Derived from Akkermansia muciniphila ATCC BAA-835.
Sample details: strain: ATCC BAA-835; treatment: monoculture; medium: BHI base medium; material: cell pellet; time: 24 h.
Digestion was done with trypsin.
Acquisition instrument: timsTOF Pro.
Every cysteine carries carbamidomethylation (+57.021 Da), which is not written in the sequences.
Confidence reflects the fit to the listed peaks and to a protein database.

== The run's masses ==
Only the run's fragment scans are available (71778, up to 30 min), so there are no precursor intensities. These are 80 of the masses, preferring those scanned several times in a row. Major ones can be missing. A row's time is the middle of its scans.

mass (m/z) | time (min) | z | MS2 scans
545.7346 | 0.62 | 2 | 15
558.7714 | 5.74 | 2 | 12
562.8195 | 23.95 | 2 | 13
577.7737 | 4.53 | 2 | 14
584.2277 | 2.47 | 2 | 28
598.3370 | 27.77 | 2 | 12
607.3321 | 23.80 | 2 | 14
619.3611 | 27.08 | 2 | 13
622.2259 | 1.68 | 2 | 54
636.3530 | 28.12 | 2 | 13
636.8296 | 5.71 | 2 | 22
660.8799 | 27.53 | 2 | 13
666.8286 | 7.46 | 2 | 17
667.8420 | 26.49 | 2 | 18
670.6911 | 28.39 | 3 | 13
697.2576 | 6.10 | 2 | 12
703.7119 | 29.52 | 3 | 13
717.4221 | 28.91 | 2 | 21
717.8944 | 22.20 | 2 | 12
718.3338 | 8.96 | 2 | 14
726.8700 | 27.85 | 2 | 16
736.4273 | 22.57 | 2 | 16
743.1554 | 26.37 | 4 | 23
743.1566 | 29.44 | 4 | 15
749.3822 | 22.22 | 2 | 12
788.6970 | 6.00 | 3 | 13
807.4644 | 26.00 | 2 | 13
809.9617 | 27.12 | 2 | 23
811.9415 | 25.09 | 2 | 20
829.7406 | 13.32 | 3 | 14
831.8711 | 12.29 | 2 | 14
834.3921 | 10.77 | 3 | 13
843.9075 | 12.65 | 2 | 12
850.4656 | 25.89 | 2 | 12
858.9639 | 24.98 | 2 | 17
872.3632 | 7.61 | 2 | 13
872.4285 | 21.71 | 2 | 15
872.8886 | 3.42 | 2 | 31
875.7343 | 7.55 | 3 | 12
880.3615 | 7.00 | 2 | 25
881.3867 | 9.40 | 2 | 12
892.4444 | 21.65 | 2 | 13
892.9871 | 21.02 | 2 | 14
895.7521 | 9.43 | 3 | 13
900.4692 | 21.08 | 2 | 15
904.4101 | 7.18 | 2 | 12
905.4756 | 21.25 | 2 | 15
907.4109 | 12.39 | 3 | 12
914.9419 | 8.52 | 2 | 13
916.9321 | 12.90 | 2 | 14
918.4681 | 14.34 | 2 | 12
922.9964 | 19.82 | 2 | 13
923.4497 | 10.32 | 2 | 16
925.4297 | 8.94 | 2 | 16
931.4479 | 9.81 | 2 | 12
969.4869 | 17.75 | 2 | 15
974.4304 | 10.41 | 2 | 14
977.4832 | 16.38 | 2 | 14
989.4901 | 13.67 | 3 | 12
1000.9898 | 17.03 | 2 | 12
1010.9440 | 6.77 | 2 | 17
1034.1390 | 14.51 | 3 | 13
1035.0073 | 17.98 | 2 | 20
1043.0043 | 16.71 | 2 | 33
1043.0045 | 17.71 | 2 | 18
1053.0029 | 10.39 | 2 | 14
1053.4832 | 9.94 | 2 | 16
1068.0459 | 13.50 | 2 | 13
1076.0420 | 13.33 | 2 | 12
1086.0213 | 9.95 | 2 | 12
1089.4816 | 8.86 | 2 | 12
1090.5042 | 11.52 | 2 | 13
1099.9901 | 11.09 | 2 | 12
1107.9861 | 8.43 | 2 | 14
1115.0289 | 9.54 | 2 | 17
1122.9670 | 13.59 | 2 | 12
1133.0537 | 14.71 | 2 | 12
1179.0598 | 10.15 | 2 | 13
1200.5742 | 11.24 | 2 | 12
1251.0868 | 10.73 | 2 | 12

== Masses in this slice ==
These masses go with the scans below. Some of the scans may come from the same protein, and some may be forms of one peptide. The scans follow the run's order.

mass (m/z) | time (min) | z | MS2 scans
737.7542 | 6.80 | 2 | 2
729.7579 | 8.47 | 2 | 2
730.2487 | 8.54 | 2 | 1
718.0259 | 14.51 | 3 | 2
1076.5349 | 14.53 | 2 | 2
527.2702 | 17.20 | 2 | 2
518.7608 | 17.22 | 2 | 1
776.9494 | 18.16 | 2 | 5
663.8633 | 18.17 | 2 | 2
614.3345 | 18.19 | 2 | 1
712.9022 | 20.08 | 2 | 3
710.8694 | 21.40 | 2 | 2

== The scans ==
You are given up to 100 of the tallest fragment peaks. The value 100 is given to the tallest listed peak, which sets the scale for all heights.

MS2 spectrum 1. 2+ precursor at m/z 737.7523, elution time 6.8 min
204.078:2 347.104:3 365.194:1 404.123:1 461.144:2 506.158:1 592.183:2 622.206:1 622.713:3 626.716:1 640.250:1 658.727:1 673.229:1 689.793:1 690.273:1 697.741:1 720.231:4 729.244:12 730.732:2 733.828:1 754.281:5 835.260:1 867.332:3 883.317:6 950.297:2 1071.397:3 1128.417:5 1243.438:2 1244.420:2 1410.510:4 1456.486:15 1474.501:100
Peak annotations: 1474.501 -> precursor, 729.244 -> precursor-NH3^2, 883.317 -> y7, 754.281 -> y6, 1128.417 -> y10, 347.104 -> b3, 1071.397 -> y9, 461.144 -> b5, 1243.438 -> y11, 204.078 -> a2, 592.183 -> b6, 950.297 -> b9, 835.260 -> b8, 640.250 -> y5, 404.123 -> b4
Possible sequences: {"CADGGMENDCM[Oxidation]AK": "99%"}

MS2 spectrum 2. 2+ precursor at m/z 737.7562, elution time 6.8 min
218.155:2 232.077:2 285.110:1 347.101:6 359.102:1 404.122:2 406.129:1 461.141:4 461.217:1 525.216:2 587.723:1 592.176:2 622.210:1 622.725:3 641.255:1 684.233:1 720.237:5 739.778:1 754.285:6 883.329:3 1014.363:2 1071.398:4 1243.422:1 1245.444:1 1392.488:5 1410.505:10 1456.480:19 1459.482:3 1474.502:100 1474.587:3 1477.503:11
Same precursor as scan 1 and at about the same time. The peaks in common include scan 1's b3, b4, b5, b6, y6, y7, y9 and y11.
Peak annotations: 1474.502 -> precursor, 754.285 -> y6, 347.101 -> b3, 461.141 -> b5, 1071.398 -> y9, 883.329 -> y7, 525.216 -> y4, 404.122 -> b4, 232.077 -> b2, 592.176 -> b6, 1014.363 -> y8, 1243.422 -> y11, 461.217 -> y4-CH4SO
Possible sequences: {"CADGGMENDCM[Oxidation]AK": "99%"}

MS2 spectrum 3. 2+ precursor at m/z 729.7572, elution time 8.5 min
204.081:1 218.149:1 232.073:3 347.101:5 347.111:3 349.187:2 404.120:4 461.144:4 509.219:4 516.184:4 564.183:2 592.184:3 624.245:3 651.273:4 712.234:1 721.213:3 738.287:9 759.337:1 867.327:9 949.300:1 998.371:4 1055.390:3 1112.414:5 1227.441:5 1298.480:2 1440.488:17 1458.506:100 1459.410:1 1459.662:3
Compared with scan 1, this peptide measures about 15.99 Da lighter. The peaks in common include scan 1's b3, b4, b5 and b6. Shifted by that mass: scan 1's y5 to 624.245, y6 to 738.287, y7 to 867.327, y9 to 1055.390, y10 to 1112.414.
Peak annotations: 1458.506 -> precursor, 867.327 -> y7, 738.287 -> y6, 347.101 -> b3, 1112.414 -> y10, 1227.441 -> y11, 404.120 -> b4, 461.144 -> b5, 509.219 -> y4, 998.371 -> y8, 624.245 -> y5, 592.184 -> b6, 232.073 -> b2, 1055.390 -> y9, 349.187 -> y3, 1298.480 -> y12, 218.149 -> y2, 204.081 -> a2
Possible sequences: {"CADGGMENDCMAK": "99%"}

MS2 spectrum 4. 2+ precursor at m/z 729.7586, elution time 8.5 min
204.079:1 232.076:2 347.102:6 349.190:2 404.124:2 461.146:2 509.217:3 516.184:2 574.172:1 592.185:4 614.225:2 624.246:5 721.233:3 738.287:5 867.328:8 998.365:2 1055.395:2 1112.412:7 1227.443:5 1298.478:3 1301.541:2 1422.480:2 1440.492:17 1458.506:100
The same precursor as scan 3 and at about the same time. The peaks in common include scan 3's y5, y6, y7, y8, y9, y10, y11 and y12.
Peak annotations: 1458.506 -> precursor, 867.328 -> y7, 1112.412 -> y10, 347.102 -> b3, 738.287 -> y6, 1227.443 -> y11, 624.246 -> y5, 592.185 -> b6, 509.217 -> y4, 1298.478 -> y12, 721.233 -> b7, 998.365 -> y8, 404.124 -> b4, 349.190 -> y3, 461.146 -> b5, 614.225 -> y11^2, 1055.395 -> y9, 232.076 -> b2, 574.172 -> b6-H2O, 204.079 -> a2
Possible sequences: {"CADGGMENDCMAK": "99%"}

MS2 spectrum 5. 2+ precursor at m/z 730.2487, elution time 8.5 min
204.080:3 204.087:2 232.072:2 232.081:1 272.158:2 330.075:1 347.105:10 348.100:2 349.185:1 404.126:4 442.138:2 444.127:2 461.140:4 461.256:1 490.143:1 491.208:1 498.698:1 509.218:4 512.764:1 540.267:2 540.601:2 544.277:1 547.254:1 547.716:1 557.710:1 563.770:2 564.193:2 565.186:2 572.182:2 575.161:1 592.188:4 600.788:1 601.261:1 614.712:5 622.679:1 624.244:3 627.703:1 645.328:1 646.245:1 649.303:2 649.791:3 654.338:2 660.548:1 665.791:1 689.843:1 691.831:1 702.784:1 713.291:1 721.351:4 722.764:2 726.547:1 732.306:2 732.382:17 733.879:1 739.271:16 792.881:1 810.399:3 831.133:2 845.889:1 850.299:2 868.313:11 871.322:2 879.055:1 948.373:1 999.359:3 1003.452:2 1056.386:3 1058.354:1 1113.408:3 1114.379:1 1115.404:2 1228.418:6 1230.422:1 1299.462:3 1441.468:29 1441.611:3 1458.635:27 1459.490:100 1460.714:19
Relative to scan 4, this peptide measures about 0.98 Da heavier. Shared peaks include that scan's b2, b3, b4, b5, b6, y3, y4 and y5. Moved by the same mass: that scan's y6 to 739.271, y7 to 868.313, y8 to 999.359, y9 to 1056.386, y10 to 1113.408.
Peak annotations: 1459.490 -> precursor, 739.271 -> y6, 868.313 -> y7, 347.105 -> b3, 1228.418 -> y11, 614.712 -> y11^2, 461.140 -> b5, 404.126 -> b4, 509.218 -> y4, 592.188 -> b6, 624.244 -> y5, 1113.408 -> y10, 204.080 -> a2, 1299.462 -> y12, 1056.386 -> y9, 999.359 -> y8, 850.299 -> y7-H2O, 232.072 -> b2, 349.185 -> y3, 491.208 -> y4-H2O
Possible sequences: {"CADGGMEN[Deamidated]DCMAK": "99%"}

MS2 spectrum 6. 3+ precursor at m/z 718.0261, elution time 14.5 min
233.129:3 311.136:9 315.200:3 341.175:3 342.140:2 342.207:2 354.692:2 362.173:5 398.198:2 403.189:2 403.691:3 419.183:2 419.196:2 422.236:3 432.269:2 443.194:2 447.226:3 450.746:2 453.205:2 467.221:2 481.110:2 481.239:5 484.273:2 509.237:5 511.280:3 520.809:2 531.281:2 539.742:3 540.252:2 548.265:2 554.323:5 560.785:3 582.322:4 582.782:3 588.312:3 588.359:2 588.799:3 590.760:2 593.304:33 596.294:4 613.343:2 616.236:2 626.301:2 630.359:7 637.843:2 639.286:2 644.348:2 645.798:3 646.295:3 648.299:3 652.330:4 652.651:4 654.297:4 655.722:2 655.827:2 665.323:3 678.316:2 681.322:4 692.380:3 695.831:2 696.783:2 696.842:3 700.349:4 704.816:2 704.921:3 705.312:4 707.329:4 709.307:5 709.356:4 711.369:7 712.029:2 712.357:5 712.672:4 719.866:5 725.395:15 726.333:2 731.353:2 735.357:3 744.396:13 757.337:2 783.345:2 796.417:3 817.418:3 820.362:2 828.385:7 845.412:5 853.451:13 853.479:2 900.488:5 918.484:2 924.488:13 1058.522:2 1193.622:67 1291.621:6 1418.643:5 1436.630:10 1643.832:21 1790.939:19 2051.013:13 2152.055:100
Peak annotations: 2152.055 -> precursor, 1643.832 -> y17, 2051.013 -> y20, 744.396 -> y7, 630.359 -> y6, 362.173 -> b3, 900.488 -> y9, 509.237 -> b4, 712.357 -> precursor-NH3^3, 665.323 -> b6, 646.295 -> b13-H2O^2, 422.236 -> y8^2, 712.029 -> precursor-H2O^3, 695.831 -> b14-H2O^2, 450.746 -> y9^2
Possible sequences: {"TPYFGVDKEGGTGVNSSAPIR": "90%"}

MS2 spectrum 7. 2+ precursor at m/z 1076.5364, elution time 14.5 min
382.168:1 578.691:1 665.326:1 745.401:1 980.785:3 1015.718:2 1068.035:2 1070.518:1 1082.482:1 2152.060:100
Peak annotations: 2152.060 -> precursor, 1068.035 -> precursor-NH3^2, 665.326 -> b6
Possible sequences: {"TPYFGVDKEGGTGVNSSAPIR": "60%"}

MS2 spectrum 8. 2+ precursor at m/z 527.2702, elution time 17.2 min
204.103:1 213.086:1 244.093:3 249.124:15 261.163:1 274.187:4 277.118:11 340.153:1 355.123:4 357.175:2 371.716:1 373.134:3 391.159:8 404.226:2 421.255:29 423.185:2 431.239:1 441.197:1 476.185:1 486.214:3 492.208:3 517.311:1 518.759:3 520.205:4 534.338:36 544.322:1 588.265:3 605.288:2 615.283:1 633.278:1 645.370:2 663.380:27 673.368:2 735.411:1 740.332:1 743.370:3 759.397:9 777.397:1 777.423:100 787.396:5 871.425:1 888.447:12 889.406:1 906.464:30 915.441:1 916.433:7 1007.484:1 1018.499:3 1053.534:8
Peak annotations: 777.423 -> y6, 534.338 -> y4, 906.464 -> y7, 421.255 -> y3, 663.380 -> y5, 249.124 -> a2, 888.447 -> y7-H2O, 277.118 -> b2, 391.159 -> b3, 1053.534 -> precursor, 274.187 -> y2, 355.123 -> internal-ENE-H2O, 520.205 -> b4, 518.759 -> precursor-NH3^2, 244.093 -> internal-EN, 486.214 -> internal-ENEL, 492.208 -> a4, 373.134 -> internal-ENE, 357.175 -> internal-NEL, 404.226 -> y3-NH3, 645.370 -> y5-H2O, 517.311 -> y4-NH3
Possible sequences: {"FENELFVR": "99%"}

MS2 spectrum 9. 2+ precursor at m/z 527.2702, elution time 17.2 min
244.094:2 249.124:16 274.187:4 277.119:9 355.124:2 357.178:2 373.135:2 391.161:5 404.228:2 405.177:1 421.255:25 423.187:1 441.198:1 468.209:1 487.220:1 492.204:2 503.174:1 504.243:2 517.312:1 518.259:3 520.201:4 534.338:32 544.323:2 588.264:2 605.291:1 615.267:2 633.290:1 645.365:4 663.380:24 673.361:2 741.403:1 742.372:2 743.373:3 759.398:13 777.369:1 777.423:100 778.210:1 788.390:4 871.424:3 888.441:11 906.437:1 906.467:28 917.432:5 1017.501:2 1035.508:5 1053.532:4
Same precursor as scan 8 and at about the same time. Recurring here: scan 8's b3, b4, y2, y3, y4, y5, y6 and y7.
Peak annotations: 777.423 -> y6, 534.338 -> y4, 906.467 -> y7, 421.255 -> y3, 663.380 -> y5, 249.124 -> a2, 277.119 -> b2, 391.161 -> b3, 645.365 -> y5-H2O, 520.201 -> b4, 1053.532 -> precursor, 274.187 -> y2, 518.259 -> precursor-H2O^2, 357.178 -> internal-NEL, 404.228 -> y3-NH3, 373.135 -> internal-ENE, 492.204 -> a4, 355.124 -> internal-ENE-H2O, 244.094 -> internal-EN, 615.267 -> b5-H2O, 504.243 -> internal-NELF, 517.312 -> y4-NH3, 633.290 -> b5, 503.174 -> b4-NH3, 605.291 -> a5
Possible sequences: {"FENELFVR": "99%"}

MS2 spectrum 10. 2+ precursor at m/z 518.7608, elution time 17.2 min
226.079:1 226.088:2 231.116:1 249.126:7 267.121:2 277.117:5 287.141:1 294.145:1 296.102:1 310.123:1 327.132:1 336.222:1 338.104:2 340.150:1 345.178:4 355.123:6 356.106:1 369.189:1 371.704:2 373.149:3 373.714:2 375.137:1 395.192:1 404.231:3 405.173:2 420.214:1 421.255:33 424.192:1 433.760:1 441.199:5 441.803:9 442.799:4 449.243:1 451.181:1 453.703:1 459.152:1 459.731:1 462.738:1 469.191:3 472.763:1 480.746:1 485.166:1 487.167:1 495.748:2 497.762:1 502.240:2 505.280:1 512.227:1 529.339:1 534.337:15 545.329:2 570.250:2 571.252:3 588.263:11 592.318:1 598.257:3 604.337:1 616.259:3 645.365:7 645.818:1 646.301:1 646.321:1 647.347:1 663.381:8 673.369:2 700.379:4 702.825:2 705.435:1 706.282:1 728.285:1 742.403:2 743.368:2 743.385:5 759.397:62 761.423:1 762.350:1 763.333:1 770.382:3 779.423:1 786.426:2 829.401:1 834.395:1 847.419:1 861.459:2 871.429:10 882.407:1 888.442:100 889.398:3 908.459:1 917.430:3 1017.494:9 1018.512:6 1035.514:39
Against scan 8, the neutral mass is about 17.02 Da lighter. The peaks in common include scan 8's b2, y3, y4 and y5.
Peak annotations: 421.255 -> y3, 534.337 -> y4, 588.263 -> a5, 871.429 -> y7-H2O, 663.381 -> y5, 645.365 -> y5-H2O, 277.117 -> b2, 404.231 -> y3-NH3, 616.259 -> b5, 469.191 -> internal-EN[Ammonia-loss]EL, 743.368 -> y6-NH3, 340.150 -> internal-N[Ammonia-loss]EL, 763.333 -> b6, 356.106 -> internal-EN[Ammonia-loss]E, 485.166 -> b4-H2O
Possible sequences: {"FEN[Ammonia-loss]ELFVR": "90%"}

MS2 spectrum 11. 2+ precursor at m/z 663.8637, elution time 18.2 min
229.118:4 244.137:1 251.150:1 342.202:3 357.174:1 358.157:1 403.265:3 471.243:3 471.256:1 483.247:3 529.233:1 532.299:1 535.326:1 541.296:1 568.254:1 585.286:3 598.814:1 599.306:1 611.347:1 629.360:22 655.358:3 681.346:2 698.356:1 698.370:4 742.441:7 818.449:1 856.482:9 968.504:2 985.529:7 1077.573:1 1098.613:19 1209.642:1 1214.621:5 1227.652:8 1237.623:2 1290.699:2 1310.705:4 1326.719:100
Peak annotations: 1326.719 -> precursor, 629.360 -> y6, 1098.613 -> y10, 856.482 -> y8, 1227.652 -> y11, 742.441 -> y7, 985.529 -> y9, 229.118 -> b2, 698.370 -> b6, 585.286 -> b5, 403.265 -> y4, 655.358 -> precursor-NH3^2, 471.243 -> b4, 342.202 -> b3, 681.346 -> b6-NH3, 968.504 -> y9-NH3, 1209.642 -> y11-H2O, 357.174 -> internal-LEN, 568.254 -> b5-NH3, 611.347 -> y6-H2O, 541.296 -> y10-NH3^2
Possible sequences: {"VELENLPEAGKK": "99%"}

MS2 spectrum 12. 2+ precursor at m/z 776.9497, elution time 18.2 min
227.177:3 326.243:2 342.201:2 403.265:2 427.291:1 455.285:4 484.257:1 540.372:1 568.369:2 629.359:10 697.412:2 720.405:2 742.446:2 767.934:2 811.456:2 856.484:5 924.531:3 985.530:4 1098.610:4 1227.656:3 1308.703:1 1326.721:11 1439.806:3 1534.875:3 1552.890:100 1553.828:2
Compared with scan 11, this peptide measures about 226.17 Da heavier. The peaks in common include scan 11's y4, y6, y7, y8, y9, y10 and y11. Moved by the same mass: scan 11's b2 to 455.285 (b4 here), b3 to 568.369 (b5 here), b4 to 697.412 (b6 here), b5 to 811.456 (b7 here), b6 to 924.531 (b8 here).
Peak annotations: 1552.890 -> precursor, 1326.721 -> y12, 629.359 -> y6, 856.484 -> y8, 985.530 -> y9, 455.285 -> b4, 1098.610 -> y10, 1439.806 -> y13, 1227.656 -> y11, 924.531 -> b8, 227.177 -> b2, 697.412 -> b6, 742.446 -> y7, 568.369 -> b5, 403.265 -> y4, 326.243 -> b3, 720.405 -> y13^2, 342.201 -> internal-LVE, 811.456 -> b7, 484.257 -> y9-H2O^2, 427.291 -> a4, 1308.703 -> y12-H2O, 540.372 -> a5
Possible sequences: {"LLVELENLPEAGKK": "99%"}

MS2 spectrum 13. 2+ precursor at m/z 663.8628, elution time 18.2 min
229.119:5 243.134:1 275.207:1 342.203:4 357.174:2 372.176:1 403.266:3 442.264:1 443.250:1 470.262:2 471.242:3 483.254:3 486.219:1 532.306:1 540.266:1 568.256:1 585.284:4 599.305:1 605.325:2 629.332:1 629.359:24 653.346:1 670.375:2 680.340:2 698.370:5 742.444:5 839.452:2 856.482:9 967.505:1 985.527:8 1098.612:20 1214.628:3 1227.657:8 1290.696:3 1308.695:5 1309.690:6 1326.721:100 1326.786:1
The same precursor as scan 11 and at about the same time. Recurring here: that scan's b6, y4, y6, y7, y8, y9, y10 and y11.
Peak annotations: 1326.721 -> precursor, 629.359 -> y6, 1098.612 -> y10, 856.482 -> y8, 985.527 -> y9, 1227.657 -> y11, 698.370 -> b6, 742.444 -> y7, 229.119 -> b2, 585.284 -> b5, 342.203 -> b3, 403.266 -> y4, 483.254 -> internal-PEAGK, 471.242 -> b4, 357.174 -> internal-LEN, 605.325 -> y11-H2O^2, 470.262 -> internal-LENL, 670.375 -> a6, 839.452 -> y8-NH3, 243.134 -> internal-EL, 443.250 -> a4, 372.176 -> internal-ELE, 532.306 -> y5, 568.256 -> b5-NH3, 486.219 -> internal-ELEN, 275.207 -> y2
Possible sequences: {"VELENLPEAGKK": "99%"}

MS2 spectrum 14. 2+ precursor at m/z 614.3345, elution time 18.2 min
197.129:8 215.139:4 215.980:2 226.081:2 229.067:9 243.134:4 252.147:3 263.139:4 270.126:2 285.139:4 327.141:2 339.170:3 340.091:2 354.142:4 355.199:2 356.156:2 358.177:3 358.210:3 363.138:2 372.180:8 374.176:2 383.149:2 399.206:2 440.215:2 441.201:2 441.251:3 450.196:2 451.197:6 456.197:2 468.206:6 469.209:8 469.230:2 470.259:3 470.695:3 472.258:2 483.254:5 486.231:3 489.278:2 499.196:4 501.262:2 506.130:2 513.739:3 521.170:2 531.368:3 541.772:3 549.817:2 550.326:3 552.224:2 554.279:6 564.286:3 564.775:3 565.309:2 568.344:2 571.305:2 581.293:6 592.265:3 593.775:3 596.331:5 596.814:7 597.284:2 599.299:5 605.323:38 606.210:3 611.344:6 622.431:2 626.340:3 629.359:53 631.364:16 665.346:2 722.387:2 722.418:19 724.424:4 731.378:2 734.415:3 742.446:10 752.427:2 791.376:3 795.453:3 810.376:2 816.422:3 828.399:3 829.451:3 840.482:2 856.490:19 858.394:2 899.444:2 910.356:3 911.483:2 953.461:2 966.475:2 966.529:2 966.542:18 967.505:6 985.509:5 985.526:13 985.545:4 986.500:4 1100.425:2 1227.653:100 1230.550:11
Relative to scan 13, the neutral mass is about 99.06 Da lighter. Recurring here: scan 13's y6, y7, y8 and y9. Moved by the same mass: that scan's b4 to 372.180 (b3 here), b6 to 599.299 (b5 here).
Peak annotations: 1227.653 -> precursor, 629.359 -> y6, 605.323 -> precursor-H2O^2, 856.490 -> y8, 985.526 -> y9, 742.446 -> y7, 372.180 -> b3, 611.344 -> y6-H2O, 967.505 -> y9-H2O, 468.206 -> b4-H2O, 581.293 -> b5-H2O, 599.299 -> b5, 483.254 -> internal-PEAGK, 215.139 -> a2, 724.424 -> y7-H2O, 243.134 -> b2, 470.259 -> internal-LENL, 549.817 -> y10^2, 571.305 -> a5, 953.461 -> b9
Possible sequences: {"ELENLPEAGKK": "99%"}

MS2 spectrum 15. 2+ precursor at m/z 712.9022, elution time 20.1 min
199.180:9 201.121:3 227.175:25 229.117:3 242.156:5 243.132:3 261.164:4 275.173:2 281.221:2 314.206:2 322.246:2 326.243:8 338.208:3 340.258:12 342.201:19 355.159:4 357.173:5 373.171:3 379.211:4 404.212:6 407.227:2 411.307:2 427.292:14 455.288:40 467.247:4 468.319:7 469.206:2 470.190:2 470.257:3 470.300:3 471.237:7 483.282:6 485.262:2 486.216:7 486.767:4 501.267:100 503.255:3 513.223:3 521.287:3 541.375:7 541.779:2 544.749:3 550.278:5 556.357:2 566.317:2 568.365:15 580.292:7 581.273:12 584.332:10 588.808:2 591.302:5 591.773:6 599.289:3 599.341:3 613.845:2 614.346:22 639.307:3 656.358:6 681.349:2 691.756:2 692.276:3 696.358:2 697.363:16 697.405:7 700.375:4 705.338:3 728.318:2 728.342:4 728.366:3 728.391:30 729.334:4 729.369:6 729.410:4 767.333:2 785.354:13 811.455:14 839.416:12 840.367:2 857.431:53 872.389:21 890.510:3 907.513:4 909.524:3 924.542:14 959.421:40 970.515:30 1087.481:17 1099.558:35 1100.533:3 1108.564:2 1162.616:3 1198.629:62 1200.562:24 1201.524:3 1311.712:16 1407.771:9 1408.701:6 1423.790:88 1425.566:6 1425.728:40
Against scan 12, the neutral mass is about 128.10 Da lighter. The peaks in common include that scan's b2, b3, b4, b5, b6, b7 and b8. Moved by the same mass: that scan's y4 to 275.173 (y3 here), y6 to 501.267 (y5 here), y7 to 614.346 (y6 here), y8 to 728.391 (y7 here), y9 to 857.431 (y8 here).
Peak annotations: 501.267 -> y5, 1198.629 -> y11, 857.431 -> y8, 455.288 -> b4, 1099.558 -> y10, 970.515 -> y9, 728.391 -> y7, 227.175 -> b2, 614.346 -> y6, 342.201 -> internal-LVE, 1311.712 -> y12, 568.365 -> b5, 924.542 -> b8, 811.455 -> b7, 427.292 -> a4, 839.416 -> y8-H2O, 199.180 -> a2, 326.243 -> b3, 697.405 -> b6, 486.216 -> internal-ELEN, 656.358 -> y12^2, 404.212 -> y4, 591.302 -> y11-NH3^2, 550.278 -> y10^2, 357.173 -> internal-LEN, 355.159 -> internal-PEAG, 907.513 -> b8-NH3, 229.117 -> internal-VE, 470.257 -> internal-LENL, 243.132 -> internal-EL, 201.121 -> internal-VE-CO, 275.173 -> y3
Possible sequences: {"LLVELENLPEAGK": "99%"}
Probable second peptide in the scan: LLLQSSGFSDFGR (2+), giving 340.258 -> b3, 379.211 -> y3, 468.319 -> b4, 785.354 -> y7, 872.389 -> y8, 959.421 -> y9, 1087.481 -> y10, 1200.562 -> y11

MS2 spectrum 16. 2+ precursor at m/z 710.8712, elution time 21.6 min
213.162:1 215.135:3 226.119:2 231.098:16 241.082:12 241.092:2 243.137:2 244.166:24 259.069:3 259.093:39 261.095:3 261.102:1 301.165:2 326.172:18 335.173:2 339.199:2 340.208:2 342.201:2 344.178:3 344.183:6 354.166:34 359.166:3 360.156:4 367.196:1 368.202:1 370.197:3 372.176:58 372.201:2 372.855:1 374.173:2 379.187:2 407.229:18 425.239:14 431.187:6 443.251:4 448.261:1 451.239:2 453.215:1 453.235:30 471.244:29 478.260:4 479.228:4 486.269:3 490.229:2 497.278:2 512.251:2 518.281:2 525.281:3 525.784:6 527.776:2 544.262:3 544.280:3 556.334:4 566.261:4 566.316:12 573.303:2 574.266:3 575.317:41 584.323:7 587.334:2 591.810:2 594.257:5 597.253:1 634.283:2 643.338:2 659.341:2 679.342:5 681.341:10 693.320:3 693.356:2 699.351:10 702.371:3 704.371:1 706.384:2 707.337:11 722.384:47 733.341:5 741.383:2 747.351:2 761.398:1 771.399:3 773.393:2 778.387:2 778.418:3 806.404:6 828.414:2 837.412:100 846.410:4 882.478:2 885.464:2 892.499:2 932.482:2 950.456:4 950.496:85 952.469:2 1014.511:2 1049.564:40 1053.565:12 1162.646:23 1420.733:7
Peak annotations: 837.412 -> y7, 950.496 -> y8, 372.176 -> b3, 722.384 -> y6, 575.317 -> y5, 1049.564 -> y9, 259.093 -> b2, 354.166 -> b3-H2O, 453.235 -> b4-H2O, 471.244 -> b4, 244.166 -> y2, 1162.646 -> y10, 407.229 -> y3, 231.098 -> a2, 241.082 -> b2-H2O, 566.316 -> b5-H2O, 681.341 -> b6-H2O, 699.351 -> b6, 1420.733 -> precursor, 584.323 -> b5, 344.183 -> a3, 360.156 -> internal-DFP, 443.251 -> a4, 479.228 -> internal-FPAY, 478.260 -> y4, 556.334 -> a5, 525.281 -> y9^2, 342.201 -> internal-EIV, 932.482 -> y8-H2O, 1014.511 -> b9, 828.414 -> b7-H2O
Possible sequences: {"EEIVLDFPAYPK": "99%"}

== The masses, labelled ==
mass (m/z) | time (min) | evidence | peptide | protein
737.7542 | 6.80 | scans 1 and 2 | CADGGMENDCM[Oxidation]AK | DUF177 domain-containing protein (B2UMG1)
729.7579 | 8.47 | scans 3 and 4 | CADGGMENDCMAK | DUF177 domain-containing protein (B2UMG1)
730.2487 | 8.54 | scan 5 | CADGGMEN[Deamidated]DCMAK | DUF177 domain-containing protein (B2UMG1)
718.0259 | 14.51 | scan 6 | TPYFGVDKEGGTGVNSSAPIR | DUF177 domain-containing protein (B2UMG1)
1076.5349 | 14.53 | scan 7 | TPYFGVDKEGGTGVNSSAPIR (uncertain) | DUF177 domain-containing protein (B2UMG1), if the peptide is right
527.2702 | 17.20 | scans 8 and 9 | FENELFVR | DUF177 domain-containing protein (B2UMG1)
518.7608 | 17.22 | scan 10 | FEN[Ammonia-loss]ELFVR | DUF177 domain-containing protein (B2UMG1)
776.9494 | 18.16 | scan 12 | LLVELENLPEAGKK | DUF177 domain-containing protein (B2UMG1)
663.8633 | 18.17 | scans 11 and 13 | VELENLPEAGKK | DUF177 domain-containing protein (B2UMG1)
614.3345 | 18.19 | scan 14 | ELENLPEAGKK | DUF177 domain-containing protein (B2UMG1)
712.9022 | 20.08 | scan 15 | LLVELENLPEAGK | DUF177 domain-containing protein (B2UMG1)
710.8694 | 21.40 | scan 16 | EEIVLDFPAYPK | DUF177 domain-containing protein (B2UMG1)

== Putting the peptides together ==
- Scans 1, 2, 3, 4, 5, 6, 8, 9, 10, 11, 12, 13, 14, 15 and 16: 8 peptides of DUF177 domain-containing protein (Amuc_0267, B2UMG1). These scans cover residues 4-17, 49-56 and 103-148 of its 163 residues. Scan 7 may belong here too.